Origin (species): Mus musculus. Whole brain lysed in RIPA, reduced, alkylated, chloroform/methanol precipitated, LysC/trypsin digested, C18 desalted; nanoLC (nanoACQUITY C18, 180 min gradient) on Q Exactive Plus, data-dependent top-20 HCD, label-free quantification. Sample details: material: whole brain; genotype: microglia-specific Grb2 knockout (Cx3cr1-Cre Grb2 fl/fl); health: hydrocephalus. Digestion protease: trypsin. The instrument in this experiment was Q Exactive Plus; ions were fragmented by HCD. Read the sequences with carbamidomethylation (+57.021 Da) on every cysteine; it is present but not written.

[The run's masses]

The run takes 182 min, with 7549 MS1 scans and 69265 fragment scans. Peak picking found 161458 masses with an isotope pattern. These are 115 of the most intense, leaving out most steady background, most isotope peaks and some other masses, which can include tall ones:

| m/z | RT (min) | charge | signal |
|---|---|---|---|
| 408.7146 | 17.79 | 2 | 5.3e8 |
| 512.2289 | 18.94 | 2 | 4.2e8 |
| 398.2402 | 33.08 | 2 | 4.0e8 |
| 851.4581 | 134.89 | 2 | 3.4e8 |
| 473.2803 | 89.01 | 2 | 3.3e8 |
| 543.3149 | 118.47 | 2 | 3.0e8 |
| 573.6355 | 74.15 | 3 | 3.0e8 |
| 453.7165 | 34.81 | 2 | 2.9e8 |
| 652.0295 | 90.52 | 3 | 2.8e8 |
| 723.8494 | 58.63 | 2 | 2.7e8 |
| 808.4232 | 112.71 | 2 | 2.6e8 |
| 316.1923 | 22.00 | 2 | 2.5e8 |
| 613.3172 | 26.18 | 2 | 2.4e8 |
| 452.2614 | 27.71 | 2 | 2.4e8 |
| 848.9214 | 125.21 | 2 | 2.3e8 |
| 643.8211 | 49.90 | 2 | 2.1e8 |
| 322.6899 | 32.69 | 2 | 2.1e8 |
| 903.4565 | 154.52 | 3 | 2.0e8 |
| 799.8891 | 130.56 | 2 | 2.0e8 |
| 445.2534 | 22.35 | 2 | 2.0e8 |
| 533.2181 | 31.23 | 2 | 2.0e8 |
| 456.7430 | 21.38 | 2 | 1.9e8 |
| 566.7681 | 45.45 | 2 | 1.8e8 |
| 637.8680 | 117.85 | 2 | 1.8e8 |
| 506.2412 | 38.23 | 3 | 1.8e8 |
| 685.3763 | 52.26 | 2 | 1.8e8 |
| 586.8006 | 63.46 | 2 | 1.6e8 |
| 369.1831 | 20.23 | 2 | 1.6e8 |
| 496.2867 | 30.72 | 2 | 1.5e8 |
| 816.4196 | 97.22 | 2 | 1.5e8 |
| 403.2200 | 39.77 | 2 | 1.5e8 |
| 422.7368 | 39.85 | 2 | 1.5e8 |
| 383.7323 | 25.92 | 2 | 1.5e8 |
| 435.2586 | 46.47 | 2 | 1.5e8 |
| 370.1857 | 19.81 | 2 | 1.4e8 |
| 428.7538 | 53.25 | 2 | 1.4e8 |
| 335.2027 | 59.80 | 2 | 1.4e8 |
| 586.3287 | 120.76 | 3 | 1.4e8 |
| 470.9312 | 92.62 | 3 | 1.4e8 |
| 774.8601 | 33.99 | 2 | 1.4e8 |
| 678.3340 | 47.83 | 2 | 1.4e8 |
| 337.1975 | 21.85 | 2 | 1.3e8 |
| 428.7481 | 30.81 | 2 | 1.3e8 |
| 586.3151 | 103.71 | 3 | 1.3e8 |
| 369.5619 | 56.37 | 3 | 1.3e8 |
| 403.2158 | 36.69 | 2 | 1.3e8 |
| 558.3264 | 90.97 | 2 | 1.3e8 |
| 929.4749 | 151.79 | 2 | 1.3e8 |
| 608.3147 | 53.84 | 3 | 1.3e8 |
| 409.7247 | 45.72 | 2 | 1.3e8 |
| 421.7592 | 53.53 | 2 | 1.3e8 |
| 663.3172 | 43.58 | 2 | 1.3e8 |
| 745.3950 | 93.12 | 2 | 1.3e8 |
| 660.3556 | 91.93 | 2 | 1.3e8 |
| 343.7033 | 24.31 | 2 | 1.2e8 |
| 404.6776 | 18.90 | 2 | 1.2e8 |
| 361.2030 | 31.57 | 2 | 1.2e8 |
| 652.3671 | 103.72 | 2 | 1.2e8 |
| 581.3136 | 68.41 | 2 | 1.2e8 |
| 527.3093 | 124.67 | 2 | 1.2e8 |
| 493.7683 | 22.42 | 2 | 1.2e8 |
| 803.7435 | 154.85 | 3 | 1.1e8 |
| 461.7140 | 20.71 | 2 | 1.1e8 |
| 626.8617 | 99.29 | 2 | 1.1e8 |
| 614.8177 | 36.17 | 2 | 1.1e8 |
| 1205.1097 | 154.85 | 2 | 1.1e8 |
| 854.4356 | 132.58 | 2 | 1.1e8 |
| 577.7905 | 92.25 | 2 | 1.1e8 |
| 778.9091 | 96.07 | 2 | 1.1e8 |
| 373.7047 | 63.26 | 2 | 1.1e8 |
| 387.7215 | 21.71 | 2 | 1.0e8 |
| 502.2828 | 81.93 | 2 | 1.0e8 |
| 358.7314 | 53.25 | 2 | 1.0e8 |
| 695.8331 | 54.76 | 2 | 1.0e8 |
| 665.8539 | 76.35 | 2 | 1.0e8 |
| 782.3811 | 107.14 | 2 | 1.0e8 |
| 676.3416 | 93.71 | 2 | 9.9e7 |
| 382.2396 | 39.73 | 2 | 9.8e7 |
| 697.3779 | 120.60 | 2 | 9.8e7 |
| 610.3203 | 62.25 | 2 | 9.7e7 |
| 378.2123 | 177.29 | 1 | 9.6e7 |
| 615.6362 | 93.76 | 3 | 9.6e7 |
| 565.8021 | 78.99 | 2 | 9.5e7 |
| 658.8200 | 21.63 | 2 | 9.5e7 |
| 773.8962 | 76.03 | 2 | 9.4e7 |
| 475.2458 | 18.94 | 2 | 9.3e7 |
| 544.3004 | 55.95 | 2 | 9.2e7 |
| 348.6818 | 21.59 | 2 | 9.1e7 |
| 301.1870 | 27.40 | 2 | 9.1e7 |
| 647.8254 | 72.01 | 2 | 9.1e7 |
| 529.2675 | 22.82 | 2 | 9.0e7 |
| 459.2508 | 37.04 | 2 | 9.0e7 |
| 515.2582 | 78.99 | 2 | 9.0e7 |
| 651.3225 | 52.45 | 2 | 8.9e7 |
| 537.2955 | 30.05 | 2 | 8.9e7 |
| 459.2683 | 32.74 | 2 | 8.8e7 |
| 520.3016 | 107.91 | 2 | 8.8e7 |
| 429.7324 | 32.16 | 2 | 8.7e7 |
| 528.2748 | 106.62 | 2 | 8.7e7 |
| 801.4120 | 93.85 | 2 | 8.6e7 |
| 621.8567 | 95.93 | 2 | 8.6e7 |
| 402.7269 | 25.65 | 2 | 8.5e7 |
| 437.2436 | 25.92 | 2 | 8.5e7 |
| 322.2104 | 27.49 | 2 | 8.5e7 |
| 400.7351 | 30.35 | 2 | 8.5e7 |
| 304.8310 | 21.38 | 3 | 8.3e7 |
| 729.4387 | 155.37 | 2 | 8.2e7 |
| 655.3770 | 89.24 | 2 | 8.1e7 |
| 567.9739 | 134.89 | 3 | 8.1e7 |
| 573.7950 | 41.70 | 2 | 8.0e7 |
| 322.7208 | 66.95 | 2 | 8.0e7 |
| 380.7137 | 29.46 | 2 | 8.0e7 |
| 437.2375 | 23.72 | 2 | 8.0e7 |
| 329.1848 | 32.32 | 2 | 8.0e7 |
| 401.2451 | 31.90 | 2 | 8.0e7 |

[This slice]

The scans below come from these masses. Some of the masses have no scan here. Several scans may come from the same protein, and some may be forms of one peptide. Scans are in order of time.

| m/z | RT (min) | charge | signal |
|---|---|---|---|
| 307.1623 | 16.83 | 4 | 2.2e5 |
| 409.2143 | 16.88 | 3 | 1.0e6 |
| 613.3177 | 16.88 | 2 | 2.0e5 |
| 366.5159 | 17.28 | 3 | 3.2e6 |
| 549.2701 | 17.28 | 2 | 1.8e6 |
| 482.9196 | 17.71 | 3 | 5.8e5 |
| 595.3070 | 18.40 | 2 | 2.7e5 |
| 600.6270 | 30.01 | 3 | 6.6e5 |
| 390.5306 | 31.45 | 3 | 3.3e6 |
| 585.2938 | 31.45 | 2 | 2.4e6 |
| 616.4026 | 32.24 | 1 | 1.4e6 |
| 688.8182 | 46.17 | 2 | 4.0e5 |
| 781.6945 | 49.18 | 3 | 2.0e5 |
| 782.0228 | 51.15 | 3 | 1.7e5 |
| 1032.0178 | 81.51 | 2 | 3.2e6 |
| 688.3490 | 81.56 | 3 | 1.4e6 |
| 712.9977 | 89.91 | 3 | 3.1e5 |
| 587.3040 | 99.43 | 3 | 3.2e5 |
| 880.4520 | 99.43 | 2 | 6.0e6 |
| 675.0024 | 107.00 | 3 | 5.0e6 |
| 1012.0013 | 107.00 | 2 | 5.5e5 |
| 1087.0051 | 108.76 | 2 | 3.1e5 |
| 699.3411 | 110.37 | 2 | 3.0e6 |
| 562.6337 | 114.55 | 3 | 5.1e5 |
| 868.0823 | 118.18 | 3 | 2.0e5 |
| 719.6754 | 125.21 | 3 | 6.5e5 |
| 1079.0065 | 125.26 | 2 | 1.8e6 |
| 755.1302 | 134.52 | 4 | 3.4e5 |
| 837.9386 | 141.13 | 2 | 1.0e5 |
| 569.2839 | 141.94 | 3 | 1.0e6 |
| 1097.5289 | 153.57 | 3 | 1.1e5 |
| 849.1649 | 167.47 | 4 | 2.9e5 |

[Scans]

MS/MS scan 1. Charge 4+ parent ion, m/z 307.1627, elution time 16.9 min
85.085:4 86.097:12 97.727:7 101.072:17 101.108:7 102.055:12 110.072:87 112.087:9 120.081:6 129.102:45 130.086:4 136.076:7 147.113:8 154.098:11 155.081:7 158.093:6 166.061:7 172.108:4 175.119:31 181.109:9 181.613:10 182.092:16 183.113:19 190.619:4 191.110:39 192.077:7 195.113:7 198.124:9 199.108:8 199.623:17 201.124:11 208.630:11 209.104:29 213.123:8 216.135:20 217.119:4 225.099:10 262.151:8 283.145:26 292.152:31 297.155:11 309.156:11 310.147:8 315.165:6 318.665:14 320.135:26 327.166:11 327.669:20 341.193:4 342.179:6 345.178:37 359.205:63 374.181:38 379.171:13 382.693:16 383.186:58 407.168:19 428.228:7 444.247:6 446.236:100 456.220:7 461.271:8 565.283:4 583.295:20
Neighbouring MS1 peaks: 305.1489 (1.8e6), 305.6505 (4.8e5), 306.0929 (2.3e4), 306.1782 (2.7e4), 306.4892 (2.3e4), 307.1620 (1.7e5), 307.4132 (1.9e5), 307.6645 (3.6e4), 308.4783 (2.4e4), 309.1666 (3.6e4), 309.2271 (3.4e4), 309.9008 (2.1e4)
Call: KSEVQAHSPSR (0.99)
Protein: Microtubule-associated protein 2 (Map2, P20357)
Peak identities: 101.072 is imm. Q | 101.108 is a1 | 102.055 is imm. E | 110.072 is imm. H | 112.087 is imm. R-NH3 | 158.093 is y1-NH3 | 175.119 is y1 | 181.109 is int AH-CO | 198.124 is b2-H2O | 199.108 is b2-NH3 | 209.104 is int AH | 216.135 is b2 | 225.099 is int HS | 262.151 is y2 | 283.145 is y5-H2O^2 | 292.152 is y5^2 | 318.665 is y6-H2O^2 | 327.166 is b3-H2O | 327.669 is y6^2 | 341.193 is y3-H2O | 342.179 is y3-NH3 | 345.178 is b3 | 359.205 is y3 | 382.693 is y7-H2O^2 | 383.186 is y7-NH3^2 | 428.228 is y4-H2O | 444.247 is b4 | 446.236 is y4 | 565.283 is y5-H2O | 583.295 is y5

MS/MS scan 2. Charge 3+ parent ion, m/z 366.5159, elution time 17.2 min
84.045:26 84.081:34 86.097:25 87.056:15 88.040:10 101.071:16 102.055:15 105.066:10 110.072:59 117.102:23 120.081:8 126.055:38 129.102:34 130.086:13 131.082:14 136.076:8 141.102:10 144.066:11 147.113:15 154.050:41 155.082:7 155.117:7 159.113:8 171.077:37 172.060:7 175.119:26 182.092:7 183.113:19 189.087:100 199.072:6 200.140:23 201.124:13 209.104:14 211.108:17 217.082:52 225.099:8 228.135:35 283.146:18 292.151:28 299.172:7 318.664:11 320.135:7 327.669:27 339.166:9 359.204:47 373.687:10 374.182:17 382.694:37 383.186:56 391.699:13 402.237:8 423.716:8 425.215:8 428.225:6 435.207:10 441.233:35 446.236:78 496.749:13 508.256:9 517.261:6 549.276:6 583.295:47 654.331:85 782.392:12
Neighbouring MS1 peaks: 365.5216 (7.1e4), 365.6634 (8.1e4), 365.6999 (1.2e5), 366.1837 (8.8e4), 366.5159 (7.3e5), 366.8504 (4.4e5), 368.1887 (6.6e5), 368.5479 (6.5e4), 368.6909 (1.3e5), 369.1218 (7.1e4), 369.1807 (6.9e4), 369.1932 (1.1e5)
Relative to scan 1, the neutral mass is about 128.10 Da lighter. Recurring here: scan 1's y1, y3, y4, y5, y5^2 and y6^2. Shifted by that mass: that scan's b3 to 217.082 (b2 here).
Call: SEVQAHSPSR (0.99)
Protein: Microtubule-associated protein 2 (Map2, P20357)
Peak identities: 84.045 is imm. E-H2O | 101.071 is imm. Q | 102.055 is imm. E | 110.072 is imm. H | 175.119 is y1 | 189.087 is a2 | 199.072 is b2-H2O | 200.140 is int VQ-CO | 209.104 is int AH | 217.082 is b2 | 225.099 is int HS | 228.135 is int VQ | 283.146 is y5-H2O^2 | 292.151 is y5^2 | 299.172 is int VQA | 318.664 is y6-H2O^2 | 327.669 is y6^2 | 359.204 is y3 | 382.694 is y7-H2O^2 | 383.186 is y7-NH3^2 | 391.699 is y7^2 | 428.225 is y4-H2O | 441.233 is y8^2 | 446.236 is y4 | 496.749 is y9-H2O^2 | 583.295 is y5 | 654.331 is y6 | 782.392 is y7

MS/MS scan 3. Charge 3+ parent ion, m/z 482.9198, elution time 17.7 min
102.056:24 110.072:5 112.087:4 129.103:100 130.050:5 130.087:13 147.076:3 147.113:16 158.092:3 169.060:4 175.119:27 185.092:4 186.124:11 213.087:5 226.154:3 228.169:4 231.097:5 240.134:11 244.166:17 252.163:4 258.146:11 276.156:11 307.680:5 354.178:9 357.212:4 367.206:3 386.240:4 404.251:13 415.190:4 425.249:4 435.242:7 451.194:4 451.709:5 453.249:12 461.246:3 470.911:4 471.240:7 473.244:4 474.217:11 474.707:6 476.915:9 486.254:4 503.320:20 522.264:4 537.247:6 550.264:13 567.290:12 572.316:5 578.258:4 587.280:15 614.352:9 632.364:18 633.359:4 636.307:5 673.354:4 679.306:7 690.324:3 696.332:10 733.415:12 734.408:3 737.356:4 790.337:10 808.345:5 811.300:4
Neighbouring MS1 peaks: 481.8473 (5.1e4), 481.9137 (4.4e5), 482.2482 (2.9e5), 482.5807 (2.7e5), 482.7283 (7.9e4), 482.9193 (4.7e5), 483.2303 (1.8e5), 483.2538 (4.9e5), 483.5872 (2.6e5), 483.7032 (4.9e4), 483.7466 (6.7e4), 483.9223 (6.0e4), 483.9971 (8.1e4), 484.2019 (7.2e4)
Call: EGGKVNETEVKEK (0.99)
Protein: Microtubule-associated protein 2 (Map2, P20357)
Peak identities: 102.056 is a1 | 129.103 is y1-H2O | 130.087 is y1-NH3 | 147.113 is y1 | 169.060 is b2-H2O | 252.163 is y4^2 | 258.146 is y2-H2O | 276.156 is y2 | 307.680 is y5-H2O^2 | 354.178 is b4-H2O | 357.212 is int EVK | 367.206 is y6^2 | 386.240 is y3-H2O | 404.251 is y3 | 453.249 is b5-H2O | 476.915 is p-H2O^3 | 486.254 is int EVKE | 503.320 is y4 | 567.290 is b6-H2O | 614.352 is y5-H2O | 632.364 is y5 | 696.332 is b7-H2O | 733.415 is y6

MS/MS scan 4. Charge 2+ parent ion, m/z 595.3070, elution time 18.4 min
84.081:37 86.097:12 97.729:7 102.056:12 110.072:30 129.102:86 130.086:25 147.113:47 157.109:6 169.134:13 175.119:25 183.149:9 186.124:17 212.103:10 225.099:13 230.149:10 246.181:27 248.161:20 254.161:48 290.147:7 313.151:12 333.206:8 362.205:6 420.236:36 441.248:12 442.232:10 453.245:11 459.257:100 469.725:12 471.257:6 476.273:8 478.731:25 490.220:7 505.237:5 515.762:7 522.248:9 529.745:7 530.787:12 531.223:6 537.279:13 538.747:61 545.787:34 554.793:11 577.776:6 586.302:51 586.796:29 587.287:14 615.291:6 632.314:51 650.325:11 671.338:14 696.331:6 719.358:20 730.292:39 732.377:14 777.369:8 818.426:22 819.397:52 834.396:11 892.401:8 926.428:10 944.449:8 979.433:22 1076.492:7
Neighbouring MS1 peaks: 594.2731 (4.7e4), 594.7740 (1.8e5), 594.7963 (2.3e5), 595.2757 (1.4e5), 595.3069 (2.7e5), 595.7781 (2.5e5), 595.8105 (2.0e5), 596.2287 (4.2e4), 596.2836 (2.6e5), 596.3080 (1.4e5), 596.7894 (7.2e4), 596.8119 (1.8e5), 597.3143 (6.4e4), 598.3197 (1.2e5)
Against scan 3, this peptide measures about 257.14 Da lighter. Recurring here: that scan's y1. Shifted by that mass: that scan's y4 to 246.181 (y2 here), y6 to 476.273 (y4 here).
Call: EGGKVNETEVK (0.99)
Protein: Microtubule-associated protein 2 (Map2, P20357)
Peak identities: 84.081 is imm. K-NH3 | 102.056 is a1 | 129.102 is y1-H2O | 130.086 is y1-NH3 | 147.113 is y1 | 246.181 is y2 | 453.245 is b5-H2O | 471.257 is b5 | 476.273 is y4 | 530.787 is y10^2 | 586.302 is p-H2O^2 | 586.796 is p-NH3^2 | 696.331 is b7-H2O | 719.358 is y6 | 818.426 is y7 | 926.428 is b9-H2O

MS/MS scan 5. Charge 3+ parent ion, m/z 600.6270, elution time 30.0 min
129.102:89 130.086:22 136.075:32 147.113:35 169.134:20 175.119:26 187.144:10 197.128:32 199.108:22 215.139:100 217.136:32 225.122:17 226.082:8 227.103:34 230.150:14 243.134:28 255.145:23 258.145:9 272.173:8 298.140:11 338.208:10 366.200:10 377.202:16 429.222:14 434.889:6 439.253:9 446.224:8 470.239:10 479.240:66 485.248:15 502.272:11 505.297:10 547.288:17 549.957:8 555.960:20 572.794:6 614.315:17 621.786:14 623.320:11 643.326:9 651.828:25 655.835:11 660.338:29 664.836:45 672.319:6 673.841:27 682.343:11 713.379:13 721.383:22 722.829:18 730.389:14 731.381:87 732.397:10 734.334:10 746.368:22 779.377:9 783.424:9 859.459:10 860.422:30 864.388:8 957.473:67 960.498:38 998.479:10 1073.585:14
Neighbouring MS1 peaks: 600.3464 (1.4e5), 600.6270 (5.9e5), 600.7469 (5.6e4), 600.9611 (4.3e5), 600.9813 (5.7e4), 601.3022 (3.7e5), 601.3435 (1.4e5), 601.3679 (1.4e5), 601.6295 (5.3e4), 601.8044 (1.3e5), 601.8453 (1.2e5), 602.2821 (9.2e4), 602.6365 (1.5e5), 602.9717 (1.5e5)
Call: ELITTKDTS(+79.97)PEKTEK (0.80); else ELITTKDT(+79.97)SPEKTEK (0.20)
The doubt is over which residue is modified.
Protein: Microtubule-associated protein 2 (Map2, P20357)
Peak identities (first sequence): 129.102 is y1-H2O | 130.086 is y1-NH3 | 147.113 is y1 | 215.139 is a2 | 225.122 is b2-H2O | 243.134 is b2 | 258.145 is y2-H2O | 338.208 is b3-H2O | 366.200 is y6^2 | 377.202 is y3 | 439.253 is b4-H2O | 446.224 is int TTKD | 505.297 is y4 | 572.794 is y10-H3PO4^2 | 621.786 is y10^2 | 623.320 is y11-H3PO4^2 | 673.841 is y12-H3PO4^2 | 713.379 is y6-H2O | 722.829 is y12^2 | 730.389 is y13-H3PO4^2 | 779.377 is y13^2 | 783.424 is b7-H2O

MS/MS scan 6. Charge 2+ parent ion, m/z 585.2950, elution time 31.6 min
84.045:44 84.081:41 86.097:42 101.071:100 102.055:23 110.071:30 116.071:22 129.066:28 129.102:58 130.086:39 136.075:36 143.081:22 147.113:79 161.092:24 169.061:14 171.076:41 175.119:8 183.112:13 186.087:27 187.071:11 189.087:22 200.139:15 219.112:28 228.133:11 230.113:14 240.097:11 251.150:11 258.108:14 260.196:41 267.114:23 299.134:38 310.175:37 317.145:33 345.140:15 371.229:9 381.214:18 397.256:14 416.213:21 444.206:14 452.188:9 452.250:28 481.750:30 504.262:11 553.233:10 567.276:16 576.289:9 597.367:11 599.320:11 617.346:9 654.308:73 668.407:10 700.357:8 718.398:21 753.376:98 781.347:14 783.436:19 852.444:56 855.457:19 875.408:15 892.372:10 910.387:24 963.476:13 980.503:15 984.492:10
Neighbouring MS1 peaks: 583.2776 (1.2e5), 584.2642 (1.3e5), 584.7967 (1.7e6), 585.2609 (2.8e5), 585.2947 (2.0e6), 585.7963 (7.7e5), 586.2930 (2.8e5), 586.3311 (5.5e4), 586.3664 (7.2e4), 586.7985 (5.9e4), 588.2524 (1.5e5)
Call: GQEHTIDELK (0.99)
Protein: Microtubule-associated protein 2 (Map2, P20357)
Peak identities: 84.045 is imm. E-H2O | 84.081 is imm. K-NH3 | 86.097 is imm. L/I | 101.071 is imm. Q | 102.055 is imm. E | 110.071 is imm. H | 129.102 is y1-H2O | 130.086 is y1-NH3 | 147.113 is y1 | 169.061 is b2-NH3 | 186.087 is b2 | 260.196 is y2 | 371.229 is y3-H2O | 452.188 is b4 | 504.262 is y4 | 553.233 is b5 | 576.289 is p-H2O^2 | 617.346 is y5 | 718.398 is y6 | 781.347 is b7 | 855.457 is y7 | 892.372 is b8-H2O | 910.387 is b8 | 984.492 is y8
Apparently also in the isolation window: STQVVSDAAYK/2 at m/z 584.80, with 189.087 is b2 | 310.175 is y2 | 317.145 is b3 | 381.214 is y3 | 416.213 is b4 | 452.250 is y4 | 567.276 is y5 | 654.308 is y6 | 753.376 is y7 | 852.444 is y8 | 980.503 is y9

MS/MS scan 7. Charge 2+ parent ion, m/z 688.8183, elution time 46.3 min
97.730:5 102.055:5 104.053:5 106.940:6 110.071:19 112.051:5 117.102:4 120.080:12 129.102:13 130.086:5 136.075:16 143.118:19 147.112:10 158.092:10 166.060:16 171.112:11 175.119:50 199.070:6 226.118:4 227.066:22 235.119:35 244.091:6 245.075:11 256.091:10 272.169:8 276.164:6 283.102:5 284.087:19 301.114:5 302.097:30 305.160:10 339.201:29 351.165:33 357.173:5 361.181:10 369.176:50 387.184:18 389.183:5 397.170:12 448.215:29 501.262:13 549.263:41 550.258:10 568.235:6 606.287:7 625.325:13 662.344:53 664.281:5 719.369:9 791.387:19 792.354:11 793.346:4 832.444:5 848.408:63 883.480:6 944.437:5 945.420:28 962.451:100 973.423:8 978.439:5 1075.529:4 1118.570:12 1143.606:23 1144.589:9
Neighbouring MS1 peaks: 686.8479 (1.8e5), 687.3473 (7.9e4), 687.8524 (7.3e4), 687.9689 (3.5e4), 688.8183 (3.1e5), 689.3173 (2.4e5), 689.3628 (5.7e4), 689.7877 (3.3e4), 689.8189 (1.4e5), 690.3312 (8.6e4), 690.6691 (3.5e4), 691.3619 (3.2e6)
Call: EN(+0.98)GINGELTSADR (0.98)
Protein: Microtubule-associated protein 2 (Map2, P20357)
Peak identities: 102.055 is a1 | 143.118 is int GI-CO | 158.092 is y1-NH3 | 171.112 is int GI | 175.119 is y1 | 227.066 is b2-H2O | 245.075 is b2 | 283.102 is int NGE-H2O | 284.087 is b3-H2O | 301.114 is int NGE | 302.097 is b3 | 361.181 is y3 | 397.170 is b4-H2O | 448.215 is y4 | 549.263 is y5 | 568.235 is b6-H2O | 662.344 is y6 | 791.387 is y7 | 848.408 is y8 | 944.437 is y9-H2O | 945.420 is y9-NH3 | 962.451 is y9 | 1075.529 is y10

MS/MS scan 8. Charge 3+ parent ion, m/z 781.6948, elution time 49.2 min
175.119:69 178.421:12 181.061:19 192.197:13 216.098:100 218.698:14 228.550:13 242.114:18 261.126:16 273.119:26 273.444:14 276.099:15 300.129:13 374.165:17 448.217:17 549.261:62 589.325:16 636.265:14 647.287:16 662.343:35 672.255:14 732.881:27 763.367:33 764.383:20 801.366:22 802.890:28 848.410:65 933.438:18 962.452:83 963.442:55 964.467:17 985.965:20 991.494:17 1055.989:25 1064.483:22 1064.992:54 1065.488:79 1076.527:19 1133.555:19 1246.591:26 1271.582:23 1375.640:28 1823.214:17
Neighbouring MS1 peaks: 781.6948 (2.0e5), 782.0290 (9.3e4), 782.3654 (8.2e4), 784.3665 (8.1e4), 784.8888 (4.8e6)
Compared with scan 7, this peptide measures about 966.44 Da heavier. The peaks in common include scan 7's y1, y4, y5, y6, y8 and y9.
Call: SQGTYSDTKENGINGELTSADR (0.99)
Protein: Microtubule-associated protein 2 (Map2, P20357)
Peak identities: 175.119 is y1 | 216.098 is b2 | 273.119 is b3 | 374.165 is b4 | 448.217 is y4 | 549.261 is y5 | 662.343 is y6 | 802.890 is y15^2 | 848.410 is y8 | 962.452 is y9 | 1055.989 is y20-NH3^2 | 1064.483 is y20^2 | 1064.992 is y20^2 M+1 | 1065.488 is y20^2 M+2 | 1246.591 is y12 | 1375.640 is y13

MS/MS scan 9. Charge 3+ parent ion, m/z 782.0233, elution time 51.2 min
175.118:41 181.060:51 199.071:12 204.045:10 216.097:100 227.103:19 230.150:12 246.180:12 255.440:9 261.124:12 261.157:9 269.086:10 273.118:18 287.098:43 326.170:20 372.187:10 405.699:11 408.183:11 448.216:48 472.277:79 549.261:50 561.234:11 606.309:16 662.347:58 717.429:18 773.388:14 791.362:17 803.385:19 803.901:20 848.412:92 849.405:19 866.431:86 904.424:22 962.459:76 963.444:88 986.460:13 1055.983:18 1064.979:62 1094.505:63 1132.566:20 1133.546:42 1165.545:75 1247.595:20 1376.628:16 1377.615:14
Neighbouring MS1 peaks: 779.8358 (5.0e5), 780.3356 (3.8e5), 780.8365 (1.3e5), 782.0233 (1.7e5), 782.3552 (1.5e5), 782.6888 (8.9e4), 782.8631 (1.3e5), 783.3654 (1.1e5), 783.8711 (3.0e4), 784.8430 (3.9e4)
Against scan 8, the neutral mass is about 0.99 Da heavier. Shared peaks include that scan's b2, b3, y1, y4, y5, y6 and y8. Moved by the same mass, divided by the ion's charge: that scan's y9 to 963.444, y12 to 1247.595, y13 to 1376.628, y15^2 to 803.385, y20^2 to 1064.979.
Call: SQGTYSDTKENGIN(+0.98)GELTSADR (0.50); else SQGTYSDTKEN(+0.98)GINGELTSADR (0.45)
The doubt is over which residue is modified.
Protein: Microtubule-associated protein 2 (Map2, P20357)
Peak identities (first sequence): 175.118 is y1 | 199.071 is b2-NH3 | 216.097 is b2 | 230.150 is int TK | 273.118 is b3 | 372.187 is int KEN | 448.216 is y4 | 549.261 is y5 | 662.347 is y6 | 773.388 is y7-H2O | 803.385 is y15^2 | 848.412 is y8 | 904.424 is y17^2 | 963.444 is y9 | 1055.983 is y20-H2O^2 | 1064.979 is y20^2 | 1133.546 is y11 | 1247.595 is y12 | 1376.628 is y13

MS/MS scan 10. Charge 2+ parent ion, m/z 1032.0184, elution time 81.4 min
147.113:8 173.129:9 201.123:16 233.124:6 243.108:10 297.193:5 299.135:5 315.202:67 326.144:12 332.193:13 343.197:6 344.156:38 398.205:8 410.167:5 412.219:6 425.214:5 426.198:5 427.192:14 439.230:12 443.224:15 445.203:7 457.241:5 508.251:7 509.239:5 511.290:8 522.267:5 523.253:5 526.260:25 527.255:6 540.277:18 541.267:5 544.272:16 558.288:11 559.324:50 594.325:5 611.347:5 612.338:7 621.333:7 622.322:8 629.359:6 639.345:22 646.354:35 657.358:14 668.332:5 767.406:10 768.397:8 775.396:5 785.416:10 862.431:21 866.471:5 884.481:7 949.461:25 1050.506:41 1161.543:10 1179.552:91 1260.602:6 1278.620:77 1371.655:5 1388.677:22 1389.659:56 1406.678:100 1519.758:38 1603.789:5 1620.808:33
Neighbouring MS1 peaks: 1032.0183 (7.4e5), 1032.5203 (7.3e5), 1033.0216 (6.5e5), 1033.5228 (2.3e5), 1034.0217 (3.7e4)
Call: VTGGQTIQVETSSESPFPAK (0.99)
Protein: Microtubule-associated protein 2 (Map2, P20357)
Peak identities: 147.113 is y1 | 173.129 is a2 | 201.123 is b2 | 243.108 is int GGQ | 297.193 is y3-H2O | 315.202 is y3 | 343.197 is int QTI | 344.156 is int TGGQ | 425.214 is b5-H2O | 426.198 is b5-NH3 | 443.224 is b5 | 526.260 is b6-H2O | 544.272 is b6 | 559.324 is y5 | 629.359 is a7 | 639.345 is b7-H2O | 646.354 is y6 | 657.358 is b7 | 767.406 is b8-H2O | 775.396 is y7 | 785.416 is b8 | 862.431 is y8 | 866.471 is b9-H2O | 884.481 is b9 | 949.461 is y9 | 1050.506 is y10 | 1161.543 is y11-H2O | 1179.552 is y11 | 1260.602 is y12-H2O | 1278.620 is y12 | 1388.677 is y13-H2O | 1389.659 is y13-NH3 | 1406.678 is y13 | 1519.758 is y14 | 1603.789 is y15-NH3 | 1620.808 is y15

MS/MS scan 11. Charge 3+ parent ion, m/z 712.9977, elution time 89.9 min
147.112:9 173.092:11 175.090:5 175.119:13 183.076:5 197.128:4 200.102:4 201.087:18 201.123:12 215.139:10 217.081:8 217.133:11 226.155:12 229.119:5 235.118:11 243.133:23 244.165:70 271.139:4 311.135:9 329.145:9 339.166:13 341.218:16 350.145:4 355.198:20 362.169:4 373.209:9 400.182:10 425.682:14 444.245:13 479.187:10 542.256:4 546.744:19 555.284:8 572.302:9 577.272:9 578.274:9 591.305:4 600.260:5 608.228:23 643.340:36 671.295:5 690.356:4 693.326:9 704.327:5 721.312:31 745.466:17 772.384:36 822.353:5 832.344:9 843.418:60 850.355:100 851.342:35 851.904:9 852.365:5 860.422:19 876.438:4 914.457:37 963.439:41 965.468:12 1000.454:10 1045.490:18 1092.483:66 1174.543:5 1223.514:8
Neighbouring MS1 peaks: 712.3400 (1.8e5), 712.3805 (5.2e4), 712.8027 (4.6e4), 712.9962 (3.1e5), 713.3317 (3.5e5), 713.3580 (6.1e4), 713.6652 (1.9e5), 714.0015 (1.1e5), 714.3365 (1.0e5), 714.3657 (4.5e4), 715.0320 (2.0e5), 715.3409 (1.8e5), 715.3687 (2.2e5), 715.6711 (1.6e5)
Call: PHDEELEIEMAAEAQAEPK (0.99)
Protein: Microtubule-associated protein 2 (Map2, P20357)
Peak identities: 147.112 is y1 | 173.092 is int AE-CO | 183.076 is int AE-H2O | 200.102 is int AQ | 201.087 is int AE | 215.139 is int EL-CO | 226.155 is y2-H2O | 235.118 is b2 | 243.133 is int EL | 244.165 is y2 | 271.139 is int AQA | 311.135 is int EAQ-H2O | 329.145 is int EAQ | 350.145 is b3 | 355.198 is y3-H2O | 373.209 is y3 | 400.182 is int AEAQ | 425.682 is b7^2 | 444.245 is y4 | 479.187 is b4 | 546.744 is b9^2 | 572.302 is y5 | 608.228 is b5 | 643.340 is y6 | 721.312 is b6 | 772.384 is y7 | 832.344 is b7-H2O | 843.418 is y8 | 850.355 is b7 | 914.457 is y9 | 963.439 is b8 | 1045.490 is y10 | 1092.483 is b9 | 1174.543 is y11 | 1223.514 is b10

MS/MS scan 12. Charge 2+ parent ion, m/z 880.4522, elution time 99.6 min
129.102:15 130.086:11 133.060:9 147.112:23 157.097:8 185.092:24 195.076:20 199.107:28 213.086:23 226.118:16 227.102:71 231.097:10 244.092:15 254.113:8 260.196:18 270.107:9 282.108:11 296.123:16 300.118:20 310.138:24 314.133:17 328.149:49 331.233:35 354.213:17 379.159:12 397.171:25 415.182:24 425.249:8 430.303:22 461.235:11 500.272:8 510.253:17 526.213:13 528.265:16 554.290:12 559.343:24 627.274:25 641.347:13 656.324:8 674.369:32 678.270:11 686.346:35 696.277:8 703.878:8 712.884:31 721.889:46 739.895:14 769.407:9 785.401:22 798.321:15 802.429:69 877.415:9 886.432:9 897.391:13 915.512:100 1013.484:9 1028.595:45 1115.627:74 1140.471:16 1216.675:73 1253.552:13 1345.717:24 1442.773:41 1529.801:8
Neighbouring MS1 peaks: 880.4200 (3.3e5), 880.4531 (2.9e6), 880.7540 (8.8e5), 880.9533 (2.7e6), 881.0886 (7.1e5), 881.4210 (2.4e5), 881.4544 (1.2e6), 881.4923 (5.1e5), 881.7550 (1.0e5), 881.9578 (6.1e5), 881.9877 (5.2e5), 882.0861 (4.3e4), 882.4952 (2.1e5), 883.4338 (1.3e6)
Call: ETSPETSLIQDEVALK (0.99)
Protein: Microtubule-associated protein 2 (Map2, P20357)
Peak identities: 129.102 is y1-H2O | 130.086 is y1-NH3 | 147.112 is y1 | 157.097 is int SP-CO | 185.092 is int SP | 199.107 is int PE-CO | 213.086 is b2-H2O | 227.102 is int PE | 231.097 is b2 | 244.092 is int QD | 260.196 is y2 | 296.123 is int SPE-H2O | 300.118 is b3-H2O | 310.138 is int PET-H2O | 314.133 is int SPE | 328.149 is int PET | 331.233 is y3 | 397.171 is b4-H2O | 415.182 is b4 | 430.303 is y4 | 526.213 is b5-H2O | 528.265 is int PETSL | 559.343 is y5 | 641.347 is int PETSLI | 674.369 is y6 | 712.884 is y13-H2O^2 | 721.889 is y13^2 | 785.401 is y7-NH3 | 802.429 is y7 | 915.512 is y8 | 1028.595 is y9 | 1115.627 is y10 | 1216.675 is y11 | 1345.717 is y12 | 1442.773 is y13 | 1529.801 is y14

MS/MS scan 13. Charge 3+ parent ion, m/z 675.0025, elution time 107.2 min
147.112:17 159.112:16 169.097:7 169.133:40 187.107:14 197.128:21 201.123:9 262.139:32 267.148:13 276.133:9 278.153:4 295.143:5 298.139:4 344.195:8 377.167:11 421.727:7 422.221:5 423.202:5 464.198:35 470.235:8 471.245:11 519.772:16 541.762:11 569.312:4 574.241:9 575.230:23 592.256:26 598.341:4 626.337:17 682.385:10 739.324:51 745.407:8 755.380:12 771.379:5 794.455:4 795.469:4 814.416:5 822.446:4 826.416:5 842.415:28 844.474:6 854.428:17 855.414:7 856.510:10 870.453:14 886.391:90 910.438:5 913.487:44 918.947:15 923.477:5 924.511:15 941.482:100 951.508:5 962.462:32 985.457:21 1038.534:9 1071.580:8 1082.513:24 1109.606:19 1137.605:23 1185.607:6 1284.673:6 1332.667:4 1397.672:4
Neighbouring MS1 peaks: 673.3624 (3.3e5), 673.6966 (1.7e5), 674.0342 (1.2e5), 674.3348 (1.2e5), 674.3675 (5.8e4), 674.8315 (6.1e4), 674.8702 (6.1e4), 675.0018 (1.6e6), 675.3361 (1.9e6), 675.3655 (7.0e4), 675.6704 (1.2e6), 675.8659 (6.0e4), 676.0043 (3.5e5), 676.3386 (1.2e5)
Call: VSEGPRPFAPVFFQSDDK (0.99)
Protein: Microtubule-associated protein 2 (Map2, P20357)
Peak identities: 147.112 is y1 | 159.112 is a2 | 169.097 is b2-H2O | 169.133 is int PV-CO | 187.107 is b2 | 197.128 is int PV | 262.139 is y2 | 267.148 is int FF-CO | 276.133 is int FQ | 295.143 is int FF | 298.139 is b3-H2O | 344.195 is int PVF | 377.167 is y3 | 423.202 is int FFQ | 464.198 is y4 | 471.245 is b9^2 | 519.772 is b10^2 | 541.762 is y9^2 | 574.241 is y5-H2O | 575.230 is y5-NH3 | 592.256 is y5 | 739.324 is y6 | 854.428 is y15^2 | 870.453 is b8 | 886.391 is y7 | 910.438 is y16-NH3^2 | 913.487 is a9 | 918.947 is y16^2 | 923.477 is b9-H2O | 941.482 is b9 | 962.462 is y17^2 | 985.457 is y8 | 1038.534 is b10 | 1082.513 is y9 | 1109.606 is a11 | 1137.605 is b11 | 1284.673 is b12 | 1397.672 is y12

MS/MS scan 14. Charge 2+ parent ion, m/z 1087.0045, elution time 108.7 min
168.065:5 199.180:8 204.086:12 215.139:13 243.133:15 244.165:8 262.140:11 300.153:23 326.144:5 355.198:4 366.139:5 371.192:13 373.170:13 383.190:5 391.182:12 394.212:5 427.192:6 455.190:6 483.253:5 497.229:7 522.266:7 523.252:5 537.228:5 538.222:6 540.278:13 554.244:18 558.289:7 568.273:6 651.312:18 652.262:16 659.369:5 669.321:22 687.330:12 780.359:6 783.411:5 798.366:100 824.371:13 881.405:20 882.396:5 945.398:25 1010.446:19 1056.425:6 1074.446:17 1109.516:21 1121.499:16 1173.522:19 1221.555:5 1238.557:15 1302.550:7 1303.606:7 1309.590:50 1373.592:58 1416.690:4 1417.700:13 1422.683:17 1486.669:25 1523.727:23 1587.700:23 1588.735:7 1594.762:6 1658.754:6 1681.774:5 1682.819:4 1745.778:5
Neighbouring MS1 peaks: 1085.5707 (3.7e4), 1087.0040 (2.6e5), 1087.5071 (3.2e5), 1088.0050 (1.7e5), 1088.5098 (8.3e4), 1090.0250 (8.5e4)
Call: LEGAGSATIAEVEM(+15.99)PFYEDK (0.99)
Protein: Microtubule-associated protein 2 (Map2, P20357)
Peak identities: 215.139 is a2 | 243.133 is b2 | 262.140 is y2 | 300.153 is b3 | 371.192 is b4 | 373.170 is y3-H2O | 391.182 is y3 | 497.229 is b6-H2O | 554.244 is y4 | 568.273 is b7-H2O | 652.262 is int PFYED | 669.321 is b8-H2O | 687.330 is b8 | 780.359 is y6-H2O | 798.366 is y6 | 881.405 is y7-CH4SO | 945.398 is y7 | 1010.446 is y8-CH4SO | 1056.425 is y8-H2O | 1074.446 is y8 | 1109.516 is y9-CH4SO | 1173.522 is y9 | 1238.557 is y10-CH4SO | 1302.550 is y10 | 1309.590 is y11-CH4SO | 1373.592 is y11 | 1422.683 is y12-CH4SO | 1486.669 is y12 | 1523.727 is y13-CH4SO | 1587.700 is y13 | 1594.762 is y14-CH4SO | 1658.754 is y14 | 1745.778 is y15

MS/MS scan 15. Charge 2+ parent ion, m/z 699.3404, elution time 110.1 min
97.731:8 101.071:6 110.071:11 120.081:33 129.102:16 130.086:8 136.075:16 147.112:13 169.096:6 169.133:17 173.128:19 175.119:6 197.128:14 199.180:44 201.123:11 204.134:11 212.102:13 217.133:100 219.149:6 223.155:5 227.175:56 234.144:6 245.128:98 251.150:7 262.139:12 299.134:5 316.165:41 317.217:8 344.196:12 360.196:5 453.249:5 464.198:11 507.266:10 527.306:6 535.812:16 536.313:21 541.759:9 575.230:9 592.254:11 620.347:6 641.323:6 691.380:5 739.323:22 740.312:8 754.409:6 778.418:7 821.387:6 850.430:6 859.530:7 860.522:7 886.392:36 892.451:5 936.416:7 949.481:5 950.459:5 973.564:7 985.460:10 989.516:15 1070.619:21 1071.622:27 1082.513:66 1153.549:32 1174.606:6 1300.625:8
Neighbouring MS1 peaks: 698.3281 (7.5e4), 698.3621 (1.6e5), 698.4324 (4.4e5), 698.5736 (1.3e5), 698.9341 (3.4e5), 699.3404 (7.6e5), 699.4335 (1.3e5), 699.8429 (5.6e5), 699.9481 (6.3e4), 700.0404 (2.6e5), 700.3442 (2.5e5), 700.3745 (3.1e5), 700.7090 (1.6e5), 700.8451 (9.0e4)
Compared with scan 13, the neutral mass is about 625.32 Da lighter. Shared peaks include scan 13's y2, y4, y5, y6, y7, y8, y9 and y9^2. Shifted by that mass: that scan's b8 to 245.128 (b2 here), b9 to 316.165 (b3 here).
Call: PFAPVFFQSDDK (0.99)
Protein: Microtubule-associated protein 2 (Map2, P20357)
Peak identities: 101.071 is imm. Q | 120.081 is imm. F | 129.102 is y1-H2O | 130.086 is y1-NH3 | 147.112 is y1 | 169.096 is int AP | 169.133 is int PV-CO | 197.128 is int PV | 217.133 is a2 | 245.128 is b2 | 262.139 is y2 | 316.165 is b3 | 344.196 is int PVF | 464.198 is y4 | 541.759 is y9^2 | 575.230 is y5-NH3 | 592.254 is y5 | 739.323 is y6 | 886.392 is y7 | 985.460 is y8 | 1082.513 is y9 | 1153.549 is y10 | 1300.625 is y11

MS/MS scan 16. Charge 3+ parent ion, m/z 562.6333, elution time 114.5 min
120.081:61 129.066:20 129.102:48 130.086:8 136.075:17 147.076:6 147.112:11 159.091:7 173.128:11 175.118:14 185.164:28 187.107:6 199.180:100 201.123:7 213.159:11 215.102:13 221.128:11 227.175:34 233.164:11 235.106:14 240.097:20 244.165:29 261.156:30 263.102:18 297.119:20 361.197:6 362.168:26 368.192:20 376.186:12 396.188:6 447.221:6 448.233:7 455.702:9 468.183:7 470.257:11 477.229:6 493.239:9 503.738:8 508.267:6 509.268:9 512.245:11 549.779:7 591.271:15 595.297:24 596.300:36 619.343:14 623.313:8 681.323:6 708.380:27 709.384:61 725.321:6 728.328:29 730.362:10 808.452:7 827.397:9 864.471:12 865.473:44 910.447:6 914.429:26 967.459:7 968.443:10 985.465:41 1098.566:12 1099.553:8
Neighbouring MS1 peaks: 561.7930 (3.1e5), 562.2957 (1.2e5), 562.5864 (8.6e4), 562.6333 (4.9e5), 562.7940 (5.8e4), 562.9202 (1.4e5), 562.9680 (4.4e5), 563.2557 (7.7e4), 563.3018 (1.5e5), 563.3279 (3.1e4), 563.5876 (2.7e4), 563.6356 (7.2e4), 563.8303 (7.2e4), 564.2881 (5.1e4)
Call: LIVDFLASVHNTDNK (0.99)
Protein: Monoacylglycerol lipase ABHD6 (Abhd6, Q8R2Y0)
Peak identities: 120.081 is imm. F | 129.102 is y1-H2O | 130.086 is y1-NH3 | 147.112 is y1 | 199.180 is a2 | 227.175 is b2 | 261.156 is y2 | 362.168 is int VDF | 376.186 is int DFL | 447.221 is int DFLA | 468.183 is int HNTD | 477.229 is y4 | 493.239 is y9^2 | 549.779 is y10^2 | 591.271 is y5 | 623.313 is y11^2 | 728.328 is y6 | 730.362 is y13^2 | 827.397 is y7 | 914.429 is y8 | 967.459 is y9-H2O | 968.443 is y9-NH3 | 985.465 is y9
Apparently also in the isolation window: EQGVLSFWR/2 at m/z 561.29, with 175.118 is y1 | 361.197 is y2 | 508.267 is y3 | 595.297 is y4 | 708.380 is y5 | 864.471 is y7

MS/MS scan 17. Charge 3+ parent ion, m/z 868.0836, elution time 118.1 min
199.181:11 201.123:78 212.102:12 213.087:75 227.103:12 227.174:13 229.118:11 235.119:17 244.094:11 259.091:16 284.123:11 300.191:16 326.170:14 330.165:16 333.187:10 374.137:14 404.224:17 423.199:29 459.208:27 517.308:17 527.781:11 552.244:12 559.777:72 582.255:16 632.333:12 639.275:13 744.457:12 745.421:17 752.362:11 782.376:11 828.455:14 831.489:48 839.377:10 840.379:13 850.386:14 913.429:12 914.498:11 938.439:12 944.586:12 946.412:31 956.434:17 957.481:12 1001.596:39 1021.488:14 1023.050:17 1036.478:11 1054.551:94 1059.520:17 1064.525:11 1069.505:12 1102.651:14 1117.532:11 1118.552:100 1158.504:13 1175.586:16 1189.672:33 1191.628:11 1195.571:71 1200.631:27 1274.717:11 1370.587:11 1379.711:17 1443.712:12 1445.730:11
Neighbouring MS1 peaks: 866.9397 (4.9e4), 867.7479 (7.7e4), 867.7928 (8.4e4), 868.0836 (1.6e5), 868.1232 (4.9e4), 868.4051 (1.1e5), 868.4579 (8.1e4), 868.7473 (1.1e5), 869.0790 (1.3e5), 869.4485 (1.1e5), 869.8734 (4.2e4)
Call: EYYKN(+0.98)GTVMAPDLPEM(+15.99)LDLAGTR selected as M+1 (0.90)
Protein: Microtubule-associated protein 2 (Map2, P20357)
Peak identities: 284.123 is b4-NH3^2 | 326.170 is int PDL | 333.187 is y3 | 374.137 is int PEM(+15.99) | 404.224 is y4 | 517.308 is y5 | 527.781 is y10-CH4SO^2 | 559.777 is y10^2 | 632.333 is y6 | 745.421 is y7 | 828.455 is y8-CH4SO | 956.434 is b8 | 1021.488 is y9 | 1054.551 is y10-CH4SO | 1064.525 is y20-H2O^2 | 1118.552 is y10 | 1158.504 is b10 | 1370.587 is b12 | 1379.711 is y13-CH4SO | 1443.712 is y13

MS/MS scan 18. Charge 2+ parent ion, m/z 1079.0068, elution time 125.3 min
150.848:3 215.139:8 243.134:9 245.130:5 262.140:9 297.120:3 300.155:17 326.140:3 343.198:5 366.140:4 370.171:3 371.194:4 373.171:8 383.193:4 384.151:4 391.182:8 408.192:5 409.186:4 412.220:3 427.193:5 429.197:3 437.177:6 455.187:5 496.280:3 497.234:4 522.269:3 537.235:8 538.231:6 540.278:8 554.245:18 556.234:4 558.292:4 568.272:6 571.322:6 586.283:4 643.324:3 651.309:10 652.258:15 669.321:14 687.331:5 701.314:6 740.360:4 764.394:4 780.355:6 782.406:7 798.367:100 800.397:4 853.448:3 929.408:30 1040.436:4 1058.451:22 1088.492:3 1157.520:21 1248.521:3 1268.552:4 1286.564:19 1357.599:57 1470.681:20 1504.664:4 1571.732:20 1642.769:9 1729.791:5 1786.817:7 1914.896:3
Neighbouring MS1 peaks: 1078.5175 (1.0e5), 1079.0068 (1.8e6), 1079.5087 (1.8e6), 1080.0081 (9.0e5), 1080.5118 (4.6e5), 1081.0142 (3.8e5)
Compared with scan 14, this peptide measures about 16.00 Da lighter. The peaks in common include scan 14's b2, b3, b4, b8, y2, y3, y4 and y6. Moved by the same mass: scan 14's y7 to 929.408, y8 to 1058.451, y9 to 1157.520, y10 to 1286.564, y11 to 1357.599.
Call: LEGAGSATIAEVEMPFYEDK (0.99)
Protein: Microtubule-associated protein 2 (Map2, P20357)
Peak identities: 215.139 is a2 | 243.134 is b2 | 245.130 is int PF | 262.140 is y2 | 300.155 is b3 | 343.198 is a4 | 371.194 is b4 | 373.171 is y3-H2O | 391.182 is y3 | 408.192 is int PFY | 429.197 is int AEVE | 497.234 is b6-H2O | 537.235 is int PFYE | 554.245 is y4 | 558.292 is a7 | 568.272 is b7-H2O | 586.283 is b7 | 652.258 is int PFYED | 669.321 is b8-H2O | 687.331 is b8 | 701.314 is y5 | 780.355 is y6-H2O | 782.406 is b9-H2O | 798.367 is y6 | 853.448 is b10-H2O | 929.408 is y7 | 1040.436 is y8-H2O | 1058.451 is y8 | 1157.520 is y9 | 1268.552 is y10-H2O | 1286.564 is y10 | 1357.599 is y11 | 1470.681 is y12 | 1571.732 is y13 | 1642.769 is y14 | 1729.791 is y15 | 1786.817 is y16 | 1914.896 is y18

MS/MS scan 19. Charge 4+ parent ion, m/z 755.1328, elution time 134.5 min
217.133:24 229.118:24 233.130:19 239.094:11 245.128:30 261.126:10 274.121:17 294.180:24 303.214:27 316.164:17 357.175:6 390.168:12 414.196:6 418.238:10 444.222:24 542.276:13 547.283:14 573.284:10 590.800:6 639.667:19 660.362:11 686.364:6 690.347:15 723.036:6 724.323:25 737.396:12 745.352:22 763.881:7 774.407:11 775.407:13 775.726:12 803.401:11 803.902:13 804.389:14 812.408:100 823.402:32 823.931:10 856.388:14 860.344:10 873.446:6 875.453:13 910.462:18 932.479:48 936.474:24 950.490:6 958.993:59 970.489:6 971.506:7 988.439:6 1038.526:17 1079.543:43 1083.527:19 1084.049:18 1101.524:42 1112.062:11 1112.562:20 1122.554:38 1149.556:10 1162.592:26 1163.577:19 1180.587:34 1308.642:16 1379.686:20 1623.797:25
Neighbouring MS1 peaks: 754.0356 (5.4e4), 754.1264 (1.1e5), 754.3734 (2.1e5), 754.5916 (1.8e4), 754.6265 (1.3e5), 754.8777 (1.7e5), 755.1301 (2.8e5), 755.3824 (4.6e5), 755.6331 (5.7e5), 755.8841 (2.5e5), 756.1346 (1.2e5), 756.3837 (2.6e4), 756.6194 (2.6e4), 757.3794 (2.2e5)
Call: DLQGMEGEKLPPVPFAQTFGTNLEDRK (0.99)
Protein: Microtubule-associated protein 2 (Map2, P20357)
Peak identities: 217.133 is int PF-CO | 229.118 is b2 | 245.128 is int PF | 294.180 is int PPV | 303.214 is y2 | 316.164 is int PFA | 357.175 is b3 | 414.196 is b4 | 418.238 is y3 | 444.222 is int PFAQ | 547.283 is y4 | 590.800 is y10^2 | 639.667 is y17^3 | 660.362 is y5 | 690.347 is y12^2 | 763.881 is y13^2 | 774.407 is y6 | 803.401 is y14-H2O^2 | 803.902 is y14-NH3^2 | 812.408 is y14^2 | 860.344 is b8 | 875.453 is y7 | 910.462 is y16^2 | 932.479 is y8 | 950.490 is y17-NH3^2 | 958.993 is y17^2 | 988.439 is b9 | 1079.543 is y9 | 1101.524 is b10 | 1122.554 is b21^2 | 1162.592 is y10-H2O | 1163.577 is y10-NH3 | 1180.587 is y10 | 1308.642 is y11 | 1379.686 is y12 | 1623.797 is y14

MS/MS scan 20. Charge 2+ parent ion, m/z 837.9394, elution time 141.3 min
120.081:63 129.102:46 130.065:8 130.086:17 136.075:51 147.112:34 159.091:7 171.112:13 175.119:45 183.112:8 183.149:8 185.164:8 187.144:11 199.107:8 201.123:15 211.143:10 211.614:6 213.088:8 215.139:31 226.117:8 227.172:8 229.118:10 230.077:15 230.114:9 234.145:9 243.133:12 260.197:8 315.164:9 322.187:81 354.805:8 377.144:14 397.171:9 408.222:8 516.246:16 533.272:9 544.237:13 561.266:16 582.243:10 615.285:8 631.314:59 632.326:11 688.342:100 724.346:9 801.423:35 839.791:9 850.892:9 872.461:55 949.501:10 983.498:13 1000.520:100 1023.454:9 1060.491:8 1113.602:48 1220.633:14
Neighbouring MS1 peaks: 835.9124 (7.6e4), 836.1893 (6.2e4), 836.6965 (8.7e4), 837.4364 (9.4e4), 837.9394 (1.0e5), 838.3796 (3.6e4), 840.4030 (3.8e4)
Call: LADNFIQALGPPDFR selected as M+1 (0.99)
Protein: Leucine-rich repeat and fibronectin type-III domain-containing protein 4 (Lrfn4, Q80XU8)
Peak identities: 120.081 is imm. F | 171.112 is int LG | 175.119 is y1 | 213.088 is int PD | 230.077 is int DN | 322.187 is y2 | 377.144 is int DNF | 397.171 is b4-NH3 | 533.272 is a5 | 544.237 is b5-NH3 | 561.266 is b5 | 631.314 is y5 | 688.342 is y6 | 801.423 is y7 | 872.461 is y8 | 983.498 is y9-NH3 | 1000.520 is y9 | 1113.602 is y10 | 1220.633 is b12-NH3

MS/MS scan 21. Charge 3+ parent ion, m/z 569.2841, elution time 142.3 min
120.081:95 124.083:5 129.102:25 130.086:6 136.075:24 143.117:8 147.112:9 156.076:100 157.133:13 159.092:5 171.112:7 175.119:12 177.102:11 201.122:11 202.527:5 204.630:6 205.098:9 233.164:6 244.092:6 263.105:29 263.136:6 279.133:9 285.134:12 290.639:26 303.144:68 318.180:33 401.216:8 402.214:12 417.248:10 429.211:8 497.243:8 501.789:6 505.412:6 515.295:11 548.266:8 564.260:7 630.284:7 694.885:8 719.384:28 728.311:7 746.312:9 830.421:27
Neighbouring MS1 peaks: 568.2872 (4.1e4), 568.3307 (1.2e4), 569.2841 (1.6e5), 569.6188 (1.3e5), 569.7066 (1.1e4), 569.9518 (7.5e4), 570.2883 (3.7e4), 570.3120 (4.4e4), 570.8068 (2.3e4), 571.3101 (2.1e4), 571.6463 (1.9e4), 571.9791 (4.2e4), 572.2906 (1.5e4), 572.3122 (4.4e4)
Call: no reliable match

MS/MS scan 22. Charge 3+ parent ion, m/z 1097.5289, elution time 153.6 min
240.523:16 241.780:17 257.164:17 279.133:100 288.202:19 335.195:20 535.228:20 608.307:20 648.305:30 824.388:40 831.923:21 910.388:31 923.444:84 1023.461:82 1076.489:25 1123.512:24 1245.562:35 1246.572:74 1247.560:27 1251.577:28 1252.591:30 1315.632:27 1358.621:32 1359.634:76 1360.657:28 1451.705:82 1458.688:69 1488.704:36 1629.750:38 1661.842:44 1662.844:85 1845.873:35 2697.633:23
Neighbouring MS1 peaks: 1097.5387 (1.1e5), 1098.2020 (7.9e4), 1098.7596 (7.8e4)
Call: GQEHTIDELKQ(+0.98)DSFPISLEQAVTDAAMTSK (0.70); else something unlisted (0.30)
Protein: Microtubule-associated protein 2 (Map2, P20357), if the peptide is right
Peak identities: 335.195 is y3 | 535.228 is b5-H2O | 608.307 is y6 | 648.305 is b6-H2O | 824.388 is y8 | 910.388 is b8 | 923.444 is y9 | 1023.461 is b9 | 1076.489 is b19-NH3^2 | 1251.577 is y12 | 1360.657 is y25-H2O^2 | 1451.705 is y14 | 1488.704 is y27^2 | 1629.750 is b14 | 1661.842 is y16 | 1662.844 is y16 M+1

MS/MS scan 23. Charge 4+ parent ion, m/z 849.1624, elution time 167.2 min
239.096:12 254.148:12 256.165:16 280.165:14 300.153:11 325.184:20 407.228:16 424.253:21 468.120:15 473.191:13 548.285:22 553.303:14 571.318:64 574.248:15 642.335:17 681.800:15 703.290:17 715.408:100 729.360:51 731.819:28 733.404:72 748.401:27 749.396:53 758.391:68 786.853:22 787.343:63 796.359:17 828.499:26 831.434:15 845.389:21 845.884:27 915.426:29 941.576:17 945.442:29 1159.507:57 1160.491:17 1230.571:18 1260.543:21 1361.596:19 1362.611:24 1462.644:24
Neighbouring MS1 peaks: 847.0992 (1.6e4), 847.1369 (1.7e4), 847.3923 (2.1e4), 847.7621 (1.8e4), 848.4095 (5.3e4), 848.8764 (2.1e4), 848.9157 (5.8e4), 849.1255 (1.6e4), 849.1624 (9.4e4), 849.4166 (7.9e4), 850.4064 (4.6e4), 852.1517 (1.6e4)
Call: GVVESVVTIEDDFITVVQTTTDEGESGSHSVR selected as M+1 (0.85); else something unlisted (0.15)
Protein: Microtubule-associated protein 2 (Map2, P20357)
Peak identities: 256.165 is b3 | 473.191 is int IEDD | 553.303 is b6-H2O | 571.318 is b6 | 642.335 is y6 | 729.360 is y7 | 731.819 is y14^2 | 786.853 is y15-H2O^2 | 787.343 is y15-NH3^2 | 845.389 is y16^2 | 845.884 is y16^2 M+1 | 915.426 is y9 | 945.442 is y18^2 | 1159.507 is y11 | 1260.543 is y12 | 1361.596 is y13 | 1362.611 is y13 M+1 | 1462.644 is y14

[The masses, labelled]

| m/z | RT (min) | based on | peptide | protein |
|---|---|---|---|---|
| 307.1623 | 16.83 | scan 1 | KSEVQAHSPSR | Map2 |
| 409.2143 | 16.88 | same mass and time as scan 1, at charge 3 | KSEVQAHSPSR | Map2 |
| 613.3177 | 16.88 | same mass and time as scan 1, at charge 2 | KSEVQAHSPSR | Map2 |
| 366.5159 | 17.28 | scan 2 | SEVQAHSPSR | Map2 |
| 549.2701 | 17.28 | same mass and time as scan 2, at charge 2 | SEVQAHSPSR | Map2 |
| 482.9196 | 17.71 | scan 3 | EGGKVNETEVKEK | Map2 |
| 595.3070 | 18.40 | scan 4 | EGGKVNETEVK | Map2 |
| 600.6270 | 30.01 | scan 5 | ELITTKDTS(+79.97)PEKTEK (site uncertain) | Map2 |
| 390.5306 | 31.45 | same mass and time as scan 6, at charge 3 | GQEHTIDELK | Map2 |
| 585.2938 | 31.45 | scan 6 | GQEHTIDELK | Map2 |
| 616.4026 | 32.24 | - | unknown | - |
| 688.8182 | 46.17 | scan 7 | EN(+0.98)GINGELTSADR | Map2 |
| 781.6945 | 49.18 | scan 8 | SQGTYSDTKENGINGELTSADR | Map2 |
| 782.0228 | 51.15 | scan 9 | SQGTYSDTKENGIN(+0.98)GELTSADR (site uncertain) | Map2 |
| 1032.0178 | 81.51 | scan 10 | VTGGQTIQVETSSESPFPAK | Map2 |
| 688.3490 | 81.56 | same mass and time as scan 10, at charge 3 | VTGGQTIQVETSSESPFPAK | Map2 |
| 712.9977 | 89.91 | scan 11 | PHDEELEIEMAAEAQAEPK | Map2 |
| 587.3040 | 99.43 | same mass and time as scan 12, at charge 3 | ETSPETSLIQDEVALK | Map2 |
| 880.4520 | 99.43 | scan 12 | ETSPETSLIQDEVALK | Map2 |
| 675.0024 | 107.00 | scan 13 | VSEGPRPFAPVFFQSDDK | Map2 |
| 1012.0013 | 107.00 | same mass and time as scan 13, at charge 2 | VSEGPRPFAPVFFQSDDK | Map2 |
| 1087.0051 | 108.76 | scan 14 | LEGAGSATIAEVEM(+15.99)PFYEDK | Map2 |
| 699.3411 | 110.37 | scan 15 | PFAPVFFQSDDK | Map2 |
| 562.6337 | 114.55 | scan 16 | LIVDFLASVHNTDNK | Abhd6 |
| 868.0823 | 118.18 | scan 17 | EYYKN(+0.98)GTVMAPDLPEM(+15.99)LDLAGTR selected as M+1 | Map2 |
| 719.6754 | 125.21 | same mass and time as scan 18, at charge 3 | LEGAGSATIAEVEMPFYEDK | Map2 |
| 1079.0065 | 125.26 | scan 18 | LEGAGSATIAEVEMPFYEDK | Map2 |
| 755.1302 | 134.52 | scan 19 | DLQGMEGEKLPPVPFAQTFGTNLEDRK | Map2 |
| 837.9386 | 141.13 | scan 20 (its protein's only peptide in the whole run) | LADNFIQALGPPDFR selected as M+1 | Lrfn4 (rests on one peptide) |
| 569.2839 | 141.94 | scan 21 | unknown | - |
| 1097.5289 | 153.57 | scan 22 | GQEHTIDELKQ(+0.98)DSFPISLEQAVTDAAMTSK (uncertain) | Map2, if the peptide is right |
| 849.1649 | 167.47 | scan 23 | GVVESVVTIEDDFITVVQTTTDEGESGSHSVR selected as M+1 | Map2 |

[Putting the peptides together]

- Scans 1, 2, 3, 4, 5, 6, 7, 8, 9, 10, 11, 12, 13, 14, 15, 17, 18, 19 and 23: 17 peptides of Microtubule-associated protein 2 (Map2, P20357). These scans cover residues 63-84, 210-236, 332-349, 484-493, 545-564, 776-818, 1005-1019, 1107-1119, 1159-1174, 1285-1316, 1331-1349 and 1478-1488 of its 1828 residues. Scan 22 may belong here too.